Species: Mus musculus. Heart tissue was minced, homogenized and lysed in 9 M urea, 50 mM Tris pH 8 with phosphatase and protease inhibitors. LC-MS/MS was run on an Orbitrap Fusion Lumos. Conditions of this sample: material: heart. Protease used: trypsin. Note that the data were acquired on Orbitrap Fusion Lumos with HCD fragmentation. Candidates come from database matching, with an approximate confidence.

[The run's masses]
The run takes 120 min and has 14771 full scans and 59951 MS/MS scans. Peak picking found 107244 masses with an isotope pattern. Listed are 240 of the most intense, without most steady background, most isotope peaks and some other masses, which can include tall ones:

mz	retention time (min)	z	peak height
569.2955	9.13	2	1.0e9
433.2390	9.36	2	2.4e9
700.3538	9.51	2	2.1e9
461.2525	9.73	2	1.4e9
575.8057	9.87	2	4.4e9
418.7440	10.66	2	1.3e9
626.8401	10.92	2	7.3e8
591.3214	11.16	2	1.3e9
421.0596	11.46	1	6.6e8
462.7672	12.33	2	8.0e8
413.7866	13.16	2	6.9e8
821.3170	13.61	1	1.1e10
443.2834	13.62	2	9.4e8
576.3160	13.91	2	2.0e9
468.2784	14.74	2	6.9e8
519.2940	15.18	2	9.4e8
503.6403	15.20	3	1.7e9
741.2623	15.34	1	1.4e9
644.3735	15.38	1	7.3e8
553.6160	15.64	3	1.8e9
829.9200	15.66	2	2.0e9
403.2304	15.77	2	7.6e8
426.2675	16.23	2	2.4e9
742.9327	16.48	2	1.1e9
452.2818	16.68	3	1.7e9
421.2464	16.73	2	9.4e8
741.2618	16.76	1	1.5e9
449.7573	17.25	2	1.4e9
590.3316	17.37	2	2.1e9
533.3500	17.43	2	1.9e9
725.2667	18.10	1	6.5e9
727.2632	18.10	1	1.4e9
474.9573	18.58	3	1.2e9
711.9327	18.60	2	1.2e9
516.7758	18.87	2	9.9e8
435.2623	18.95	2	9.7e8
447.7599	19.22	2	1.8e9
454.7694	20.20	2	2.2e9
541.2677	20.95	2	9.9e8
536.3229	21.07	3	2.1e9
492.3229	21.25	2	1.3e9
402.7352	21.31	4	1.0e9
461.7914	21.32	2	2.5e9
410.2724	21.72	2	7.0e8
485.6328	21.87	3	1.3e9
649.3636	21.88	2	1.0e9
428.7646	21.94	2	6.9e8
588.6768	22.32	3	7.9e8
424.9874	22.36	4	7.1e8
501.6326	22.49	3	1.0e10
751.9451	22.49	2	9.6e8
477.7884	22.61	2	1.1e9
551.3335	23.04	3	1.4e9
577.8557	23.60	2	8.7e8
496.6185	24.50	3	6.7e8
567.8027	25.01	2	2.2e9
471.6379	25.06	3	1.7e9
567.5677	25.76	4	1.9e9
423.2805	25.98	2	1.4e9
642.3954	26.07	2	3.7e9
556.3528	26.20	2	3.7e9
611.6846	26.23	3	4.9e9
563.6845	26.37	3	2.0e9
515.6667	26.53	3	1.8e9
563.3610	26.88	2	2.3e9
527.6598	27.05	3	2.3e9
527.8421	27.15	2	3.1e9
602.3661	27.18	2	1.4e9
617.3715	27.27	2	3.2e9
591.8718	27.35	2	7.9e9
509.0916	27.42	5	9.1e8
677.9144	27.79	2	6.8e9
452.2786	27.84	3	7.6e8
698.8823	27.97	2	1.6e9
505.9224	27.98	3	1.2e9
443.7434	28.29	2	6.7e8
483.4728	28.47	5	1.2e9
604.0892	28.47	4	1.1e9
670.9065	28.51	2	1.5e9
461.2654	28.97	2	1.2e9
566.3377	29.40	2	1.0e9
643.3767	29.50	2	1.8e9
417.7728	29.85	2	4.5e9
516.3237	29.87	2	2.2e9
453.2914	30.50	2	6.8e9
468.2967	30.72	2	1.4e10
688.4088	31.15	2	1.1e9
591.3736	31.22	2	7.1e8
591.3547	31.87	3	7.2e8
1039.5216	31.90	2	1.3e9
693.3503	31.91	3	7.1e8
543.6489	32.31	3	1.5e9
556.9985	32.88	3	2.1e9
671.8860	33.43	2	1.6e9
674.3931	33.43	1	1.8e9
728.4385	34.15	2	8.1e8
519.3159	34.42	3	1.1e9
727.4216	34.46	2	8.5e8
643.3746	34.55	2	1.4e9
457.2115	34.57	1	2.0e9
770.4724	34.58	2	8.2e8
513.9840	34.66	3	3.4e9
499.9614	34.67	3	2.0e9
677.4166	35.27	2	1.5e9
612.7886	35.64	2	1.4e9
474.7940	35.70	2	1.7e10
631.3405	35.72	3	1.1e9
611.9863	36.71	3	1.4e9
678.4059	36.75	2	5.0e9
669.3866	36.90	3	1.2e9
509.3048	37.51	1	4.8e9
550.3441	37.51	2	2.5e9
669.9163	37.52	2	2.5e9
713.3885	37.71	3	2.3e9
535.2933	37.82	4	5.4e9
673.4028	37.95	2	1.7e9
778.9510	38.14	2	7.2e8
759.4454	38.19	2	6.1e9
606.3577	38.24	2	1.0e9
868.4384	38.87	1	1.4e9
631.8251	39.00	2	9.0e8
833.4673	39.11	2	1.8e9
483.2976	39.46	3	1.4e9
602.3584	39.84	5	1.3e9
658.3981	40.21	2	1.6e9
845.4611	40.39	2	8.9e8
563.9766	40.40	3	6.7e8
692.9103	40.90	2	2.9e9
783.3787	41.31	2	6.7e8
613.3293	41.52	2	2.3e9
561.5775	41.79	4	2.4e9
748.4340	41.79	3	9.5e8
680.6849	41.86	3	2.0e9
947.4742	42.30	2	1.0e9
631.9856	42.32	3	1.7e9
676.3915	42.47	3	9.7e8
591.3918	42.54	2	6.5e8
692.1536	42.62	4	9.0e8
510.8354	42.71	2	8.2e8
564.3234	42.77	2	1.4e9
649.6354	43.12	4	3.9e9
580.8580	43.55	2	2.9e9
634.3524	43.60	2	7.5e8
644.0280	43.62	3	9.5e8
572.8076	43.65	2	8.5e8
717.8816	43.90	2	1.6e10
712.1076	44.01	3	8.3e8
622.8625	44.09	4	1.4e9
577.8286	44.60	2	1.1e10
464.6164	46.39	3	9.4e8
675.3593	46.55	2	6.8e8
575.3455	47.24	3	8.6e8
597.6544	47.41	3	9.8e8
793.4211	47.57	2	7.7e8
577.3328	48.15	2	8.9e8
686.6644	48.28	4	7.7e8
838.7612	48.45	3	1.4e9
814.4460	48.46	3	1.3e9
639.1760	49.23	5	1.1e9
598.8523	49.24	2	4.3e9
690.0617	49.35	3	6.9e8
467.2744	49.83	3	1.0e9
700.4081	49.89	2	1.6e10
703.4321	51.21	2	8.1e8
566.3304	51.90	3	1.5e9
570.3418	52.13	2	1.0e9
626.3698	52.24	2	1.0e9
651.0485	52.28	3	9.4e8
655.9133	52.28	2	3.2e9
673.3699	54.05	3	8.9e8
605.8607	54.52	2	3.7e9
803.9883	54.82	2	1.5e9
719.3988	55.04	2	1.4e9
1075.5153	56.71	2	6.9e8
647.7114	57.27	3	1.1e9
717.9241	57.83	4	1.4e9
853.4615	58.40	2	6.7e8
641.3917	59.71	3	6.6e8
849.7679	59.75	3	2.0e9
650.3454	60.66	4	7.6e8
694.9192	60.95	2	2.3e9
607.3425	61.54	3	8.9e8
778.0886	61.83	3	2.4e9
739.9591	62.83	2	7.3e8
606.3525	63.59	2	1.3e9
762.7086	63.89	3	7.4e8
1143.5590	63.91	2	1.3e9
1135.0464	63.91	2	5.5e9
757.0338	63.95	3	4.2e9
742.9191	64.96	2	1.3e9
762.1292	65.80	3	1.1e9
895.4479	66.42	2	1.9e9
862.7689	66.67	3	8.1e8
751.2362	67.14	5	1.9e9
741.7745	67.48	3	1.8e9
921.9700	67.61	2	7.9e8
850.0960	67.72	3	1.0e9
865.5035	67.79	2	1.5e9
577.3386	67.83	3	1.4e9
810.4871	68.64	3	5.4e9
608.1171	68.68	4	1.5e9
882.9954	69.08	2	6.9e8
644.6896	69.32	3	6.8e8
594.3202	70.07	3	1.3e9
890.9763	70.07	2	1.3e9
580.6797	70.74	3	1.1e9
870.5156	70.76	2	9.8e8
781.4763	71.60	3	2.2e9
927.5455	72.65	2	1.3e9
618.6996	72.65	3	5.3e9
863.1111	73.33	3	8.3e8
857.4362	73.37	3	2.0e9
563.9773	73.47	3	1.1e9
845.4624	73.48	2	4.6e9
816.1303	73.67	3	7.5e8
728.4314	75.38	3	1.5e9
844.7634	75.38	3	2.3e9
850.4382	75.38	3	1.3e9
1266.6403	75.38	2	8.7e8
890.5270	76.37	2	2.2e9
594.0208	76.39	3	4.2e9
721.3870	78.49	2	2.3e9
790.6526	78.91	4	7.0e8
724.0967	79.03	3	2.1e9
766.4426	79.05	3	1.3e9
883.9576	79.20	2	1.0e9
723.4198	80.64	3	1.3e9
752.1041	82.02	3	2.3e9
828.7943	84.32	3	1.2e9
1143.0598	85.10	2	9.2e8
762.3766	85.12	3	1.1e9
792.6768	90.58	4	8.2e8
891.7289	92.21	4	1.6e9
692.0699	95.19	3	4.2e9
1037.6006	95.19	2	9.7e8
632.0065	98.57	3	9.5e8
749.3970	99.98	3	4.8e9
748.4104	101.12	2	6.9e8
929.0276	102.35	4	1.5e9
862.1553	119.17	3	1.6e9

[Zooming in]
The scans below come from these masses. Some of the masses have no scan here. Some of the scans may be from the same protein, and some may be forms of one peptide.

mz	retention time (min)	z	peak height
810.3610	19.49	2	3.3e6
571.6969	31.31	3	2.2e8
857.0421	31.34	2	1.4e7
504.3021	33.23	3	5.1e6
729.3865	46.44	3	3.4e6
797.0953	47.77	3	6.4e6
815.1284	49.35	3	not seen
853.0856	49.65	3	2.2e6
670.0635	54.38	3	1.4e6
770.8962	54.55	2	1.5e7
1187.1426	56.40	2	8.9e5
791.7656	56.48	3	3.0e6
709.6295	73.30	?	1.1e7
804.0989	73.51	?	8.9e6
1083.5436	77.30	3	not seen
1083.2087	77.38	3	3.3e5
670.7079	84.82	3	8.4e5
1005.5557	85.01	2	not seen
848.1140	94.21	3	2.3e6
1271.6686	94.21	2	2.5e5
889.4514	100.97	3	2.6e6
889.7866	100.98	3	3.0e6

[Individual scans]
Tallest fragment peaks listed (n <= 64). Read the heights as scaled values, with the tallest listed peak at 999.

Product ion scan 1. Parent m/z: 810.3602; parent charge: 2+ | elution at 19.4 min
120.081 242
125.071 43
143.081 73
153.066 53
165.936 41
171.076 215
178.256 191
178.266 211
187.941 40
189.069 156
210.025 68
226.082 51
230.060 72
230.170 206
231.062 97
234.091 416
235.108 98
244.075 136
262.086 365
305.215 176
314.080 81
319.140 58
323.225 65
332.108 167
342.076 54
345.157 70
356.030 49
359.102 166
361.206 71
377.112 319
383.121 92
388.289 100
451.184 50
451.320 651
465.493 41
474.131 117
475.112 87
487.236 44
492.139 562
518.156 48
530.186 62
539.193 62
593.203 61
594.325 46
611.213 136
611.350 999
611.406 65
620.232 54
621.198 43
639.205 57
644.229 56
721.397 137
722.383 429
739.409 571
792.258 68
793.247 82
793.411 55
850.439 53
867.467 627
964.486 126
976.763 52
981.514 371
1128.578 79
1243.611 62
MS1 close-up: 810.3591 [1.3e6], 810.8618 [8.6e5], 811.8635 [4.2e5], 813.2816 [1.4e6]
Leading candidate: C[Carbamidomethyl]TDDFNGAQC[Carbamidomethyl]K[TMTpro]
How sure: near certain
Next best: n/a
From: 26S proteasome regulatory subunit 6A (Psmc3, O88685)
Ions assigned:
ion	m/z
y2	611.350
y1	451.320
y5	867.467
y3	739.409
b4	492.139
y3-NH3	722.383
a2	234.091
y6	981.514
b2	262.086
b3	377.112
immonium F	120.081
tag ion	305.215
internal TDD	332.108
b3-H2O	359.102
y3-H2O	721.397
b2-H2O	244.075
a5	611.213
y6-NH3	964.486
b4-H2O	474.131
internal DD	231.062
b7-NH3	793.247
y7	1128.578
b7-H2O	792.258
y8	1243.611
internal FNG	319.140
b5	639.205
y5-NH3	850.439
y2-NH3	594.325
b5-H2O	621.198

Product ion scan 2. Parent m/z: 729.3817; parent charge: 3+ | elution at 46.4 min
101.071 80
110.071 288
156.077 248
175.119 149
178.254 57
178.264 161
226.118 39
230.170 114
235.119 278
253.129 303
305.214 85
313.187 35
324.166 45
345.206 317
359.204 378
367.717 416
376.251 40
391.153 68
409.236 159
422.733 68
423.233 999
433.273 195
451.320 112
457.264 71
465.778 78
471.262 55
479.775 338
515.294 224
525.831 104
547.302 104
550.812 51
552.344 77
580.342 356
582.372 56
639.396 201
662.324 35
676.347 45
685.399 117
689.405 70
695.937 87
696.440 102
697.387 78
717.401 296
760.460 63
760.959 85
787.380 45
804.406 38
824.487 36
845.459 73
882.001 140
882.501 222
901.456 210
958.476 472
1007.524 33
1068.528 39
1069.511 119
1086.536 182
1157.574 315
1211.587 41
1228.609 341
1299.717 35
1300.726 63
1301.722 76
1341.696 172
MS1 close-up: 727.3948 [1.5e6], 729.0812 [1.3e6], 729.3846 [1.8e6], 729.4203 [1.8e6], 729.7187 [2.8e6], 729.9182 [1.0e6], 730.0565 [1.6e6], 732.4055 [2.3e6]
Leading candidate: [TMTpro]-QFHQLAAQGPQEC[Carbamidomethyl]LVR
How sure: very likely
Next best: n/a
From: Dysferlin (Dysf, Q9ESD7)
Ions assigned:
ion	m/z
b4++	423.233
y8	958.476
b3++	359.204
b2	580.342
y11	1228.609
b5++	479.775
y10	1157.574
b3	717.401
immonium H	110.071
b6++	515.294
y7	901.456
b1	433.273
y9	1086.536
y12	1341.696
y1	175.119
y9-NH3	1069.511
y4	547.302
tag ion	305.214
immonium Q	101.071
a2	552.344
b4	845.459
a3	689.405
b5-NH3++	471.262
b7++	550.812
y6-NH3	787.380
y5	676.347
y11-NH3	1211.587
internal PQ	226.118
y9-H2O	1068.528
y6	804.406
internal QLA	313.187

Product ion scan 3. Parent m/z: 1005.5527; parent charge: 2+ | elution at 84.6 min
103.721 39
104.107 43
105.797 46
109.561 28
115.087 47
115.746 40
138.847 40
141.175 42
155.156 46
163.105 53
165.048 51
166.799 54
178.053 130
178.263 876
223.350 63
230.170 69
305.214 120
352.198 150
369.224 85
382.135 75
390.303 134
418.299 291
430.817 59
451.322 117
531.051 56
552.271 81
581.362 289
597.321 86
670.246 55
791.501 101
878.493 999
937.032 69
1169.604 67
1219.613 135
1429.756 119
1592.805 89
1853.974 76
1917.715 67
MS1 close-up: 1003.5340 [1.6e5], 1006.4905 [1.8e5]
Leading candidate: [TMTpro]-IYPLPEDPAIPMPPR
How sure: very likely
Next best: n/a
From: Dysferlin (Dysf, Q9ESD7)
Ions assigned:
ion	m/z
y8	878.493
b1	418.299
b2	581.362
y3-NH3	352.198
y11	1219.613
a1	390.303
tag ion	305.214
y13	1429.756
b4	791.501
y14	1592.805
y5	597.321
y3	369.224
internal PLPED	552.271

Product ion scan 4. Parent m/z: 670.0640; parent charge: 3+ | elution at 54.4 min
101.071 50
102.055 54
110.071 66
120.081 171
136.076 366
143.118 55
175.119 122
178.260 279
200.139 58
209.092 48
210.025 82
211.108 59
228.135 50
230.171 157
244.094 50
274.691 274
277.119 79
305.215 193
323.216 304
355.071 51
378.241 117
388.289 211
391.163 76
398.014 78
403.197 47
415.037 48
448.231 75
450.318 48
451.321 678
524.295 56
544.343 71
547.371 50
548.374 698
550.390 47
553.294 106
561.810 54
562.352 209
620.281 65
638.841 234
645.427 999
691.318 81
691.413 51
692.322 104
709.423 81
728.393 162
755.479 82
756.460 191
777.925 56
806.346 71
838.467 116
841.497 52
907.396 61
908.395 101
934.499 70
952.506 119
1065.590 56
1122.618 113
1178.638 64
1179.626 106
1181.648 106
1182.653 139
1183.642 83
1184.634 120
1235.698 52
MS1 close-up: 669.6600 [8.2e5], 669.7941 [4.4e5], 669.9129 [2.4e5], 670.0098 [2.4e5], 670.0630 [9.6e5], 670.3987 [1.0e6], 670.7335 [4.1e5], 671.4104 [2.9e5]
Leading candidate: EK[TMTpro]FENLGIQPPK[TMTpro]
How sure: near certain
Next best: n/a
From: 26S proteasome regulatory subunit 6A (Psmc3, O88685)
Ions assigned:
ion	m/z
y3	645.427
y2	548.374
y1	451.321
y3++	323.216
y2++	274.691
b2	562.352
tag ion	305.215
y4-NH3	756.460
immonium F	120.081
b5	952.506
b4	838.467
b7	1122.618
b7-NH3++	553.294
y4-H2O	755.479
b3	709.423
internal FE	277.119
internal FEN	391.163
b2-H2O	544.343
b5-H2O	934.499
internal NL-CO	200.139
b6-H2O++	524.295
b6	1065.590
a1	102.055
b7++	561.810
b8	1235.698
b3-H2O	691.413
immonium Q	101.071
internal NL	228.135
internal EN	244.094

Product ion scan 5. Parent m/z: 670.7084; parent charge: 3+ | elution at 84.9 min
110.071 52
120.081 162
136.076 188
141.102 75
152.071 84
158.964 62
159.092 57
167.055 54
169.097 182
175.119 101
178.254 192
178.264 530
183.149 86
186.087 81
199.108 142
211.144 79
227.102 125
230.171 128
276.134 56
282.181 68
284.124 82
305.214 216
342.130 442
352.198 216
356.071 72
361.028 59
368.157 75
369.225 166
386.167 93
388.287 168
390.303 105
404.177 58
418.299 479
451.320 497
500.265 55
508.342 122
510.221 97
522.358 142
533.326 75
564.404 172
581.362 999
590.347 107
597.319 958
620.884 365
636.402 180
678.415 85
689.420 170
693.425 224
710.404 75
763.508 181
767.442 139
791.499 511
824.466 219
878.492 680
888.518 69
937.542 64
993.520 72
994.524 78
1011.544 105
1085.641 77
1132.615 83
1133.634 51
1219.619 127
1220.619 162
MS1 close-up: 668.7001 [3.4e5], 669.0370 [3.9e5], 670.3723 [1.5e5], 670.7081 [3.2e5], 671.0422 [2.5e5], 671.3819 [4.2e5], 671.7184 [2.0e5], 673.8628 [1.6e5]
The same neutral mass as scan 3, in a different charge state and at about the same time. Shared peaks include that scan's b1, b2, b4, y3, y5, y8 and y11.
Leading candidate: [TMTpro]-IYPLPEDPAIPMPPR
How sure: near certain
Next best: n/a
From: Dysferlin (Dysf, Q9ESD7)
Ions assigned:
ion	m/z
b2	581.362
y5	597.319
y8	878.492
b4	791.499
b1	418.299
internal PED	342.130
tag ion	305.214
y3-NH3	352.198
immonium Y	136.076
internal PA	169.097
a4	763.508
y3	369.225
y11 M+1	1220.619
internal PE-CO	199.108
y11	1219.619
internal PE	227.102
a1	390.303
y1	175.119
internal PEDPA	510.221
internal PL-CO	183.149
b3	678.415
b7	1132.615
internal DPA	284.124
internal PL	211.144
y9 M+1	994.524
y6	710.404
internal PA-CO	141.102
y9	993.520
internal PAI	282.181
y4	500.265

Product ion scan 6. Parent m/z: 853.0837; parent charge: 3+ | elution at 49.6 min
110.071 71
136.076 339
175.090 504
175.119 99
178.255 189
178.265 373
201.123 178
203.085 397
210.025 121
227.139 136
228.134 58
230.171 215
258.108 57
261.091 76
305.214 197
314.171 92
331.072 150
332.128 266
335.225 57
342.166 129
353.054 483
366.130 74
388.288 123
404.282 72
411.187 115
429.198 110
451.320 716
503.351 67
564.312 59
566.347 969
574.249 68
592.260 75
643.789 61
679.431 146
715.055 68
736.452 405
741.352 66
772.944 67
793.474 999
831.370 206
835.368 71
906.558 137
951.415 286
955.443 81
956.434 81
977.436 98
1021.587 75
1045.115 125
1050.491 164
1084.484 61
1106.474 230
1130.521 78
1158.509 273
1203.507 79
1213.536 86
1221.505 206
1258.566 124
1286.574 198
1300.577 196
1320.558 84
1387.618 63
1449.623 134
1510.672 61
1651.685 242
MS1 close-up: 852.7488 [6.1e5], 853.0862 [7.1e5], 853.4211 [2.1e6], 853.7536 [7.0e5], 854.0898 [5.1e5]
Leading candidate: AMEVDERPTEQYSDIGGLDK[TMTpro]
How sure: near certain
Next best: n/a
From: 26S proteasome regulatory subunit 6A (Psmc3, O88685)
Ions assigned:
ion	m/z
y5	793.474
y2	566.347
y1	451.320
a2	175.090
y4	736.452
b2	203.085
immonium Y	136.076
b10	1158.509
b3	332.128
b14	1651.685
b7	831.370
b11	1286.574
tag ion	305.214
y3	679.431
y6	906.558
b12	1449.623
a11	1258.566
a10	1130.521
internal ME	261.091
y7	1021.587
internal YSD	366.130
b11++	643.789
internal IGG	228.134
internal EQ	258.108

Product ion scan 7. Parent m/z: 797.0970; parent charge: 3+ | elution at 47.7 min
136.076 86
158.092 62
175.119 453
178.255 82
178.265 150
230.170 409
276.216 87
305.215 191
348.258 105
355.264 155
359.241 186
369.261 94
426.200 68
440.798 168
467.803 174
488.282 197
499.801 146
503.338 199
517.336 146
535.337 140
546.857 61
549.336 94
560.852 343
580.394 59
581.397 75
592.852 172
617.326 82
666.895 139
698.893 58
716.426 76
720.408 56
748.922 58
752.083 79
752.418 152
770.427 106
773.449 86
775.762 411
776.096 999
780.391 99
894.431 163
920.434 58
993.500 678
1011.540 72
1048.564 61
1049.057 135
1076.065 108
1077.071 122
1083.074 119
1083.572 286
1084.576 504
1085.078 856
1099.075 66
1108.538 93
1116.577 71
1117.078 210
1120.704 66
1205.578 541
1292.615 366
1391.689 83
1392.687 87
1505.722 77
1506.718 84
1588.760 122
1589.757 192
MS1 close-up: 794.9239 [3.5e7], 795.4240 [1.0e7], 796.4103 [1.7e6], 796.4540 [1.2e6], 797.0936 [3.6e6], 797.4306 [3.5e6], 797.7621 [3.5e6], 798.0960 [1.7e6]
Leading candidate: [TMTpro]-K[TMTpro]M[Oxidation]NVSPDVNYEELAR
How sure: near certain
Next best: n/a
From: 26S proteasome regulatory subunit 6A (Psmc3, O88685)
Ions assigned:
ion	m/z
precursor-CH4SO+++ M+1	776.096
y8	993.500
y10	1205.578
y1	175.119
precursor-CH4SO+++	775.762
y11	1292.615
y4	488.282
y14-CH4SO M+1	1589.757
tag ion	305.215
y3	359.241
b5++	592.852
y7	894.431
b3++	499.801
y14-CH4SO	1588.760
y6	780.391
b4++	549.336
b1++	369.261
y9	1108.538
y12 M+1	1392.687
immonium Y	136.076
y13 M+1	1506.718
y12	1391.689
y5	617.326
y13	1505.722
internal PDVN	426.200
b5-CH4SO	1120.704
b14-H2O++	1099.075
y1-NH3	158.092
b7++	698.893

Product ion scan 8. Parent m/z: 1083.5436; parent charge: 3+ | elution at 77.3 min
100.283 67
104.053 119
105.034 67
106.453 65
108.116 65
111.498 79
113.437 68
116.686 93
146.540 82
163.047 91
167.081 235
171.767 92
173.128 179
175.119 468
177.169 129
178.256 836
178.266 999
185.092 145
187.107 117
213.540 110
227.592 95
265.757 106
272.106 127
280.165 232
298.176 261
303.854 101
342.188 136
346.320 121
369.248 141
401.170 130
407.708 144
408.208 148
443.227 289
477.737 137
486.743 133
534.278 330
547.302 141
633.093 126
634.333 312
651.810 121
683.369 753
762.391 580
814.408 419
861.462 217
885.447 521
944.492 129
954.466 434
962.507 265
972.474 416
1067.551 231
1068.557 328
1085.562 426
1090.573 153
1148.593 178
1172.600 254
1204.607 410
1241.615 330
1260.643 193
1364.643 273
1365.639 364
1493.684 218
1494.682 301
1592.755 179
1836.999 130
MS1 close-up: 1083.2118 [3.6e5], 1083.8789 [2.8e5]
Leading candidate: [TMTpro]-SYQMASISSPSLVVEC[Carbamidomethyl]GGQTVQSC[Carbamidomethyl]VIR picked at isotope +1
How sure: near certain
Next best: n/a
From: Dysferlin (Dysf, Q9ESD7)
Ions assigned:
ion	m/z
b3	683.369
y6	762.391
b5	885.447
y1	175.119
b6-H2O	954.466
b7	1085.562
b4	814.408
b6	972.474
y11	1204.607
y12 M+1	1365.639
b9-H2O	1241.615
b7-H2O M+1	1068.557
y5	634.333
y13 M+1	1494.682
y12	1364.643
y8	962.507
internal PSL	298.176
b8	1172.600
internal SP-H2O	167.081
internal PSL-H2O	280.165
b7-H2O	1067.551
y13	1493.684
y7	861.462
y14	1592.755
y9	1090.573
internal SP	185.092
y4	547.302
y8-H2O	944.492
immonium M	104.053

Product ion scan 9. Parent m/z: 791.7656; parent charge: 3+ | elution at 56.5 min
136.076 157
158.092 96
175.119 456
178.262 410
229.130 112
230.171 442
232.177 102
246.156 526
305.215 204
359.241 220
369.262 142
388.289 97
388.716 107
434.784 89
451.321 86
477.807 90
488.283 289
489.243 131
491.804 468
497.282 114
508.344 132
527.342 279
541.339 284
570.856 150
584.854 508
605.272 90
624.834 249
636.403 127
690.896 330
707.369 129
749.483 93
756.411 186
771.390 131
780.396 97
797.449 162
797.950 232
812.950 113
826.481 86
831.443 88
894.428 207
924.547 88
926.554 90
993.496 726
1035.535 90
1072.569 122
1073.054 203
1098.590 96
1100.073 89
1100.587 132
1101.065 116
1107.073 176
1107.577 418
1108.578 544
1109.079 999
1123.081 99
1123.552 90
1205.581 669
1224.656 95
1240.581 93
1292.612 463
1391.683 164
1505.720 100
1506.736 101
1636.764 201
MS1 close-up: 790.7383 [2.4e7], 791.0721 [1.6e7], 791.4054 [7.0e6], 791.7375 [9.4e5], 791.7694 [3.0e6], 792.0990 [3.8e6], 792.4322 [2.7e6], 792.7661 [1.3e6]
Against scan 7, this peptide measures about 15.99 Da lighter. Recurring here: that scan's y4, y6, y7, y8, y10, y11, y12 and y13. Moved by the same mass, divided by the ion's charge: scan 7's b3++ to 491.804, b4++ to 541.339, b5++ to 584.854, b7++ to 690.896.
Leading candidate: [TMTpro]-K[TMTpro]MNVSPDVNYEELAR
How sure: near certain
Next best: n/a
From: 26S proteasome regulatory subunit 6A (Psmc3, O88685)
Ions assigned:
ion	m/z
y8	993.496
y10	1205.581
y2	246.156
b5++	584.854
b3++	491.804
y11	1292.612
y1	175.119
b7++	690.896
y4	488.283
b4++	541.339
b9++ M+1	797.950
y3	359.241
y7	894.428
tag ion	305.215
y14	1636.764
y12	1391.683
b9++	797.449
immonium Y	136.076
b1++	369.262
y2-NH3	229.130
y13	1505.720
y6	780.396
y1-NH3	158.092
b2++	434.784

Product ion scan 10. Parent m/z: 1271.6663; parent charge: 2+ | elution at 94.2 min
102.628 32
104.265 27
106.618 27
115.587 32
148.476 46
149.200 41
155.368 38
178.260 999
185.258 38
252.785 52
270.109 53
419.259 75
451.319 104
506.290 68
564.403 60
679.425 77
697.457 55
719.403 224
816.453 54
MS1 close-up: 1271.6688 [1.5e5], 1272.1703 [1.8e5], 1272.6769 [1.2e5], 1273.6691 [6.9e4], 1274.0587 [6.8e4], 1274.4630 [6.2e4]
Leading candidate: [TMTpro]-NSVNPVWNEGFEWDLK[TMTpro]
How sure: very likely
Next best: n/a
From: Dysferlin (Dysf, Q9ESD7)
Ions assigned:
ion	m/z
b4	719.403
y1	451.319
y3	679.425
b1	419.259
b2	506.290
y2	564.403
b5	816.453

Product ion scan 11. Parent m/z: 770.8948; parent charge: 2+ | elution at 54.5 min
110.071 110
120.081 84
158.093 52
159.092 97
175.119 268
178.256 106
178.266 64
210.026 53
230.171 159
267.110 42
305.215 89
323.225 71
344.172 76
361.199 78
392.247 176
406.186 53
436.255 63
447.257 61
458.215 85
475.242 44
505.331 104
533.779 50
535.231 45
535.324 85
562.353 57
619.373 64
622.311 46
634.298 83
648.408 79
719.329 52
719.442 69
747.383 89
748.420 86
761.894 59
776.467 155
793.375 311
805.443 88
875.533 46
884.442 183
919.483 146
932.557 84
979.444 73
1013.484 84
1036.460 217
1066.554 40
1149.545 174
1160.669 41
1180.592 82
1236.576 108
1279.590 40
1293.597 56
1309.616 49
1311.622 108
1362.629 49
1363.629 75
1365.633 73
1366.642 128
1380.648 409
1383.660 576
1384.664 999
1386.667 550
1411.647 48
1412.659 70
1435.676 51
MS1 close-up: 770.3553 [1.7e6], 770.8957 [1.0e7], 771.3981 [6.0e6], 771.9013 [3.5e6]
Leading candidate: [TMTpro]-SLGGEGNFNWR
How sure: near certain
Next best: n/a
From: Dysferlin (Dysf, Q9ESD7)
Ions assigned:
ion	m/z
y6	793.375
y1	175.119
y9	1036.460
b1	392.247
y10	1149.545
b7	919.483
b2	505.331
immonium W	159.092
tag ion	305.215
b6	805.443
b5	748.420
y3-NH3	458.215
immonium F	120.081
b9	1180.592
y2	361.199
y2-NH3	344.172
y8	979.444
b4	619.373
precursor-H2O++	761.894
b3	562.353
y1-NH3	158.093
y5-NH3	719.329
y4	622.311
y3	475.242
b8	1066.554

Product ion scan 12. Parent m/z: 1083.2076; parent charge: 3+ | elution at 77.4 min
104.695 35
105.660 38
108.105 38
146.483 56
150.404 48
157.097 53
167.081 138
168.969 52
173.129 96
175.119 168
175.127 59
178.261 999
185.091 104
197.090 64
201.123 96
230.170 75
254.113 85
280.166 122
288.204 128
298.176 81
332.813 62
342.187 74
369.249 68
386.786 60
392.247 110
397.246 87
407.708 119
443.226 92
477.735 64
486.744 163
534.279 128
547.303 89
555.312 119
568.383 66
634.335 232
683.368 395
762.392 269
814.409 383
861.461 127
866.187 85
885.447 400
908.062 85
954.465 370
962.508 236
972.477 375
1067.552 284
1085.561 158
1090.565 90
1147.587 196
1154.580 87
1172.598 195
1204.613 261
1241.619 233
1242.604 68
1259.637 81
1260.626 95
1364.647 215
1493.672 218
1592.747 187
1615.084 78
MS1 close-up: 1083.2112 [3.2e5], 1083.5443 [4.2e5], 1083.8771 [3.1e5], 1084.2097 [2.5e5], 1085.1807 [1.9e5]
Leading candidate: [TMTpro]-SYQMASISSPSLVVEC[Carbamidomethyl]GGQTVQSC[Carbamidomethyl]VIR
How sure: near certain
Next best: n/a
From: Dysferlin (Dysf, Q9ESD7)
Ions assigned:
ion	m/z
b5	885.447
b3	683.368
b4	814.409
b6	972.477
b6-H2O	954.465
b7-H2O	1067.552
y6	762.392
y11	1204.613
y8	962.508
b9-H2O	1241.619
y5	634.335
y13	1493.672
y12	1364.647
y10	1147.587
b8	1172.598
y14	1592.747
y1	175.119
b7	1085.561
internal SP-H2O	167.081
y2	288.204
y7	861.461
internal PSL-H2O	280.166
b2	555.312
b1	392.247
internal SP	185.091
internal SI-CO	173.129
internal SI	201.123
y9	1090.565
y4	547.303
internal PSLV	397.246
b8-H2O	1154.580
internal PSL	298.176
b9	1259.637
b9-NH3	1242.604
internal SP-CO	157.097

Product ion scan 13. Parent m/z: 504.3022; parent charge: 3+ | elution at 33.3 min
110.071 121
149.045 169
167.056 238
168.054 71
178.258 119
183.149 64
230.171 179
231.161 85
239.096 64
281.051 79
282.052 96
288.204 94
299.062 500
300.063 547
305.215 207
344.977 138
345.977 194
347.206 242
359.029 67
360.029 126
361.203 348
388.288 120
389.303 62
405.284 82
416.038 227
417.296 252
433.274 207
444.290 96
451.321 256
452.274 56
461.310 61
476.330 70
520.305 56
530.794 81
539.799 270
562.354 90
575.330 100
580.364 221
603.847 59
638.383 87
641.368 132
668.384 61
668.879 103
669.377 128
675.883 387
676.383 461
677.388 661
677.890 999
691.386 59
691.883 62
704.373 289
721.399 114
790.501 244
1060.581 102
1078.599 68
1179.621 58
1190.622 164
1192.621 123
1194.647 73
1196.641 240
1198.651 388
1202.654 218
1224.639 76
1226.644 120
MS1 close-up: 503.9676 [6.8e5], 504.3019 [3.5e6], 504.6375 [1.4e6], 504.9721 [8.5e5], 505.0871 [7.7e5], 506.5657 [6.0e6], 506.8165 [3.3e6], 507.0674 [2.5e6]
Leading candidate: [TMTpro]-RMEPLEK[TMTpro]
How sure: very likely
Next best: n/a
From: Dysferlin (Dysf, Q9ESD7)
Ions assigned:
ion	m/z
b3++	361.203
b3-NH3	704.373
y1	451.321
y4	790.501
y2	580.364
tag ion	305.215
b3	721.399
b6	1060.581
b2-NH3	575.330
y2-H2O	562.354
b1++	231.161
b6++	530.794

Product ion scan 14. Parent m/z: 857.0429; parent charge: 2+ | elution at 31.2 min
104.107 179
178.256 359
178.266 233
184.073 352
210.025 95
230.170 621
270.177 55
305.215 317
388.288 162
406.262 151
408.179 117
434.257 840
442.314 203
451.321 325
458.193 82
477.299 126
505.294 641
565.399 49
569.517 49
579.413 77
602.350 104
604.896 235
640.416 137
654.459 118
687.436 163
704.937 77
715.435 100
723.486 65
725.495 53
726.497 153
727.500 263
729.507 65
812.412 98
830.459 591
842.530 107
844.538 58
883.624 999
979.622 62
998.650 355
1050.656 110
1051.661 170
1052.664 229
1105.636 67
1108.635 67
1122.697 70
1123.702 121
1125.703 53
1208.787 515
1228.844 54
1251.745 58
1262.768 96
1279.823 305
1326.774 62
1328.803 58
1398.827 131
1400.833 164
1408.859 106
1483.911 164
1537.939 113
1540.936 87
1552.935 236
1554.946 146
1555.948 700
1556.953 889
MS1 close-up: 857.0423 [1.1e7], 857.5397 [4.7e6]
Leading candidate: [TMTpro]-EAPLDK[TMTpro]K[TMTpro]
How sure: likely
Next best: [TMTpro]-EAPIDK[TMTpro]K[TMTpro] (long shot)
From: Dysferlin (Dysf, Q9ESD7) (or a close relative)
Ions assigned (top candidate):
ion	m/z
y2	883.624
b1	434.257
b2	505.294
b5	830.459
y5	1208.787
y3	998.650
y1	451.321
tag ion	305.215
y6	1279.823
y5++	604.896
a4	687.436
a1	406.262
y6++	640.416
a2	477.299
b3	602.350
b4	715.435
b6	1262.768

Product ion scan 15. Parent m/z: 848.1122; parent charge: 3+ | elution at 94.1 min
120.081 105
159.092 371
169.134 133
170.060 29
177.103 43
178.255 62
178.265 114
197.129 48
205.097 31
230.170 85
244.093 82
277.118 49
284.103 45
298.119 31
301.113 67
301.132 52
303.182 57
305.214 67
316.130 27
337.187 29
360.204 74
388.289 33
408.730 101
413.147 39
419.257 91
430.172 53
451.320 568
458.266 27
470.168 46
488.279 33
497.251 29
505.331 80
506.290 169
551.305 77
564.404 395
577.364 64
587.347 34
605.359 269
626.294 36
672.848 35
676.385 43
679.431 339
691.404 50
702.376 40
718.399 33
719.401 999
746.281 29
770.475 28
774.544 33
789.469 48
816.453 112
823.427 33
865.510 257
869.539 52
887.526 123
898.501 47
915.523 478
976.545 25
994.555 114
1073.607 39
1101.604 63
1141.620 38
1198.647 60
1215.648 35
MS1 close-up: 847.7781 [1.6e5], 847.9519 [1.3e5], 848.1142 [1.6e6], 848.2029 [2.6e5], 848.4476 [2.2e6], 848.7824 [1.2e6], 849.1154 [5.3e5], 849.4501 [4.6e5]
Same neutral mass as scan 10, in a different charge state and at about the same time. The peaks in common include that scan's b1, b2, b4, b5, y1, y2 and y3.
Leading candidate: [TMTpro]-NSVNPVWNEGFEWDLK[TMTpro]
How sure: near certain
Next best: n/a
From: Dysferlin (Dysf, Q9ESD7)
Ions assigned:
ion	m/z
b4	719.401
y1	451.320
b6	915.523
y2	564.404
immonium W	159.092
y3	679.431
b3	605.359
y4	865.510
b2	506.290
internal PV-CO	169.134
a6	887.526
y5	994.555
b5	816.453
immonium F	120.081
b1	419.257
internal NE	244.093
tag ion	305.214
internal NEG	301.113
a3	577.364
b7	1101.604
y7	1198.647
internal WNE	430.172
internal WN	301.132
a4	691.404
internal FE	277.118
internal PV	197.129
b6-NH3	898.501
internal GF-CO	177.103
b4-NH3	702.376
a7	1073.607
y6	1141.620
internal PVWNE	626.294
b8	1215.648
b3-H2O	587.347
b2-H2O	488.279
internal EW-H2O	298.119
internal GF	205.097
internal NPVW	497.251
internal EW	316.130
y5-H2O	976.545

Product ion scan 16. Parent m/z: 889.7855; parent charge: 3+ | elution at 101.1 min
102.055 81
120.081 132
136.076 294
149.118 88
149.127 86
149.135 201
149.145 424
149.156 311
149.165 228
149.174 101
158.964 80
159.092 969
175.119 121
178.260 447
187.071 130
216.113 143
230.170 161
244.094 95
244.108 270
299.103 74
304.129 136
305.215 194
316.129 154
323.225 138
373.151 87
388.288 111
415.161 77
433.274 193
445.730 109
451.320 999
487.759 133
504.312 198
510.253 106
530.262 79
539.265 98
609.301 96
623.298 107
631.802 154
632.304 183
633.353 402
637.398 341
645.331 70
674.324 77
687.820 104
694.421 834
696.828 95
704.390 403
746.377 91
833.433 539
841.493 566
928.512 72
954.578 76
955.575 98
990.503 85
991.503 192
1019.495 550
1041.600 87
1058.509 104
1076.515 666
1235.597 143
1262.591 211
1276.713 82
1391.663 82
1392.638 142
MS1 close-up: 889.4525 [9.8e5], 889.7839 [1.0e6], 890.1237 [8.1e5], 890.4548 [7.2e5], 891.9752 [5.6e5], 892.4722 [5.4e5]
Leading candidate: [TMTpro]-QAEAEGEGWEYASLFGWK[TMTpro] picked at isotope +1
How sure: near certain
Next best: n/a
From: Dysferlin (Dysf, Q9ESD7)
Ions assigned:
ion	m/z
y1	451.320
immonium W	159.092
y3	694.421
b8	1076.515
y4	841.493
b7	1019.495
b5	833.433
b4	704.390
b3	633.353
y2	637.398
immonium Y	136.076
internal GW	244.108
b9	1262.591
b2	504.312
tag ion	305.215
b1	433.274
a7	991.503
internal WE	316.129
internal GW-CO	216.113
immonium F	120.081
internal EG	187.071
b8-H2O	1058.509
y5 M+1	955.575
internal GEG	244.094
y6	1041.600
internal EGW	373.151
b10	1391.663
immonium E	102.055
y5	954.578

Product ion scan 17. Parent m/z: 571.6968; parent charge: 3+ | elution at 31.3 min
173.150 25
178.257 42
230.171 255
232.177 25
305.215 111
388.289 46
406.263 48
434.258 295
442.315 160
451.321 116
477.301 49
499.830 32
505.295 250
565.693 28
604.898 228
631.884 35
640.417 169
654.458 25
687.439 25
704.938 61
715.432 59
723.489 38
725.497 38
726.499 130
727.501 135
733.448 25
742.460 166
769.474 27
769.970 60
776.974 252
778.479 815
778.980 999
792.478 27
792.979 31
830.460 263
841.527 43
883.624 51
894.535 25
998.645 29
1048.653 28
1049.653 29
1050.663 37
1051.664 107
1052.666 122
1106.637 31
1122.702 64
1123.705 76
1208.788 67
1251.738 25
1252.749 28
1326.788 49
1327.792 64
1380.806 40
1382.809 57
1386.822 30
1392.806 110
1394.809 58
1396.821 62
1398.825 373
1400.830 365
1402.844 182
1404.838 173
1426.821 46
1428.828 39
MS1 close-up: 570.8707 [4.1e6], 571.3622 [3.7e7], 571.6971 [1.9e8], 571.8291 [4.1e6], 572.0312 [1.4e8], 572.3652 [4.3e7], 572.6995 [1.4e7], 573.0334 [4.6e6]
Leading candidate: [TMTpro]-EAPLDK[TMTpro]K[TMTpro]
How sure: likely
Next best: [TMTpro]-EAPIDK[TMTpro]K[TMTpro] (long shot)
From: Dysferlin (Dysf, Q9ESD7) (or a close relative)
Ions assigned (top candidate):
ion	m/z
b1	434.258
b5	830.460
b2	505.295
y5++	604.898
y6++	640.417
y2++	442.315
y1	451.321
tag ion	305.215
y5	1208.788
b4	715.432
y2	883.624
a2	477.301
a1	406.263
b6++	631.884
y3++	499.830
y3	998.645
precursor-H2O+++	565.693
a4	687.439

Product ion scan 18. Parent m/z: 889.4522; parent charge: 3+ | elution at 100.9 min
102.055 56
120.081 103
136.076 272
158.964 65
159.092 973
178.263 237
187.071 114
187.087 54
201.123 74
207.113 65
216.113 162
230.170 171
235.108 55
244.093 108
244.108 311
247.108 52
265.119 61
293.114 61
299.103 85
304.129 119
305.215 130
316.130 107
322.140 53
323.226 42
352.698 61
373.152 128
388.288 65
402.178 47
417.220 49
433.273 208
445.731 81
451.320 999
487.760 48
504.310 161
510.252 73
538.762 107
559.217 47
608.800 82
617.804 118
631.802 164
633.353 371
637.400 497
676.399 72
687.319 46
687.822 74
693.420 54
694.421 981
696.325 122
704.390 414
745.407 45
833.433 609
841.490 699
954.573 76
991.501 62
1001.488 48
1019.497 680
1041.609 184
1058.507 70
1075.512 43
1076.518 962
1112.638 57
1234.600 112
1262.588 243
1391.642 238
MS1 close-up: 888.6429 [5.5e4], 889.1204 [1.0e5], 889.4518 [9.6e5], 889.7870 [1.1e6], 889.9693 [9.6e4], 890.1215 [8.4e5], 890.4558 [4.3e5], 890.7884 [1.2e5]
Leading candidate: [TMTpro]-QAEAEGEGWEYASLFGWK[TMTpro]
How sure: near certain
Next best: n/a
From: Dysferlin (Dysf, Q9ESD7)
Ions assigned:
ion	m/z
y1	451.320
y3	694.421
immonium W	159.092
b8	1076.518
y4	841.490
b7	1019.497
b5	833.433
y2	637.400
b4	704.390
b3	633.353
internal GW	244.108
immonium Y	136.076
b9	1262.588
b10	1391.642
b1	433.273
y6	1041.609
internal GW-CO	216.113
b2	504.310
tag ion	305.215
internal EGW	373.152
internal YAS-H2O	304.129
internal EG	187.071
a9	1234.600
internal GEG	244.093
internal WE	316.130
immonium F	120.081
y5	954.573
internal SL	201.123
a4	676.399
b8-H2O	1058.507
internal YA-CO	207.113
a7	991.501
internal EY-CO	265.119
internal EY	293.114
y7	1112.638
immonium E	102.055
internal YA	235.108
internal YAS	322.140
b7-H2O	1001.488

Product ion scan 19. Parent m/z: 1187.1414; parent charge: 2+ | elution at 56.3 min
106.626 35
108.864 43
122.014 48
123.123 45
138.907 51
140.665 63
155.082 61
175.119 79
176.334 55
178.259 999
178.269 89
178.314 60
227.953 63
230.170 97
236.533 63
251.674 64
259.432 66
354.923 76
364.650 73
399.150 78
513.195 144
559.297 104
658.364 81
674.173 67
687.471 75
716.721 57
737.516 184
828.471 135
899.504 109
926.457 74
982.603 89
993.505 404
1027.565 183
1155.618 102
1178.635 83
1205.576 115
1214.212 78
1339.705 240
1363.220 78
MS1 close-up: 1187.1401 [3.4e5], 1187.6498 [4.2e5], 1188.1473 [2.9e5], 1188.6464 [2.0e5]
The same neutral mass as scan 9, at another charge and at about the same time. Recurring here: that scan's y1, y8 and y10.
Leading candidate: [TMTpro]-K[TMTpro]MNVSPDVNYEELAR
How sure: very likely
Next best: n/a
From: 26S proteasome regulatory subunit 6A (Psmc3, O88685)
Ions assigned:
ion	m/z
y8	993.505
b1	737.516
y10	1205.576
b3	982.603
precursor-NH3++	1178.635
y1	175.119

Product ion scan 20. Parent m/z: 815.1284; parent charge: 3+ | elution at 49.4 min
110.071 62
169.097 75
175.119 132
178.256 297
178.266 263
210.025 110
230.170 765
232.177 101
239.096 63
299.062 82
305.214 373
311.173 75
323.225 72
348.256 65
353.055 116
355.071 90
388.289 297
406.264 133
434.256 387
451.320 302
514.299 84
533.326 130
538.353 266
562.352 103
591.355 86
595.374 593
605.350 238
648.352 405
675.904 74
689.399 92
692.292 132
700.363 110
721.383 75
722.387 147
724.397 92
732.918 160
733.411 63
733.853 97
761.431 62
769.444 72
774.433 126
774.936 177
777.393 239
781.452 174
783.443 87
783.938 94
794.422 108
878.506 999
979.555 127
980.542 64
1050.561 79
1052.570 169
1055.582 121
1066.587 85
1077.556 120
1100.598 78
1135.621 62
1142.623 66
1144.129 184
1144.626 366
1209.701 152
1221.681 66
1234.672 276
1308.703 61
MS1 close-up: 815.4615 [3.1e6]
Leading candidate: [TMTpro]-EVDEK[TMTpro]PASTPWGSK[TMTpro]
How sure: near certain
Next best: n/a
From: Actin-related protein 2/3 complex subunit 1A (Arpc1a, Q9R0Q6)
Ions assigned:
ion	m/z
y5	878.506
y3	595.374
b3	648.352
b1	434.256
tag ion	305.214
y1	451.320
y9	1234.672
y2	538.353
b4	777.393
b5++	605.350
b9-H2O++ M+1	774.936
y4	781.452
b8++	732.918
b5	1209.701
a1	406.264
b2	533.326
y6	979.555
b9-H2O++	774.433
internal EK[TMTpro]	562.352
b9++ M+1	783.938
b7++	689.399
b8-NH3++	724.397
b9++	783.443
y7	1066.587
internal PA	169.097

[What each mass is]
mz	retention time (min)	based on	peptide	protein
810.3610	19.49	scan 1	C[Carbamidomethyl]TDDFNGAQC[Carbamidomethyl]K[TMTpro]	Psmc3
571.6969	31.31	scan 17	[TMTpro]-EAPLDK[TMTpro]K[TMTpro] (I or L uncertain)	Dysf (or a close relative)
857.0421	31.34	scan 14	[TMTpro]-EAPLDK[TMTpro]K[TMTpro] (I or L uncertain)	Dysf (or a close relative)
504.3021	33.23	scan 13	[TMTpro]-RMEPLEK[TMTpro]	Dysf
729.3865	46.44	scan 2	[TMTpro]-QFHQLAAQGPQEC[Carbamidomethyl]LVR	Dysf
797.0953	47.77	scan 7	[TMTpro]-K[TMTpro]M[Oxidation]NVSPDVNYEELAR	Psmc3
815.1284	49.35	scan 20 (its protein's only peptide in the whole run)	[TMTpro]-EVDEK[TMTpro]PASTPWGSK[TMTpro]	Arpc1a (rests on one peptide)
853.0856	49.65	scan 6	AMEVDERPTEQYSDIGGLDK[TMTpro]	Psmc3
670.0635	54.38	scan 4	EK[TMTpro]FENLGIQPPK[TMTpro]	Psmc3
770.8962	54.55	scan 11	[TMTpro]-SLGGEGNFNWR	Dysf
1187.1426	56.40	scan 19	[TMTpro]-K[TMTpro]MNVSPDVNYEELAR	Psmc3
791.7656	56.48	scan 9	[TMTpro]-K[TMTpro]MNVSPDVNYEELAR	Psmc3
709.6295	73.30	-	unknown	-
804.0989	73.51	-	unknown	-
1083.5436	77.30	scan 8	[TMTpro]-SYQMASISSPSLVVEC[Carbamidomethyl]GGQTVQSC[Carbamidomethyl]VIR picked at isotope +1	Dysf
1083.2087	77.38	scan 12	[TMTpro]-SYQMASISSPSLVVEC[Carbamidomethyl]GGQTVQSC[Carbamidomethyl]VIR	Dysf
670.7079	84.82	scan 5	[TMTpro]-IYPLPEDPAIPMPPR	Dysf
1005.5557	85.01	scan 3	[TMTpro]-IYPLPEDPAIPMPPR	Dysf
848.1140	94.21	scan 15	[TMTpro]-NSVNPVWNEGFEWDLK[TMTpro]	Dysf
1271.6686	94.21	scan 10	[TMTpro]-NSVNPVWNEGFEWDLK[TMTpro]	Dysf
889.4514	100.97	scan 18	[TMTpro]-QAEAEGEGWEYASLFGWK[TMTpro]	Dysf
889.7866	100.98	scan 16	[TMTpro]-QAEAEGEGWEYASLFGWK[TMTpro] picked at isotope +1	Dysf

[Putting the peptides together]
- Scans 1, 4, 6, 7, 9 and 19: 4 peptides of 26S proteasome regulatory subunit 6A (Psmc3, O88685). These scans cover residues 177-196, 213-224 and 375-400 of its 442 residues.
- Scans 2, 3, 5, 8, 10, 11, 12, 13, 14, 15, 16, 17 and 18: 8 peptides of Dysferlin (Dysf, Q9ESD7). These scans cover residues 40-55, 351-357, 1071-1088, 1107-1113, 1356-1382, 1561-1591 and 1870-1880 of its 2090 residues. 1 of the peptides could also come from a close relative.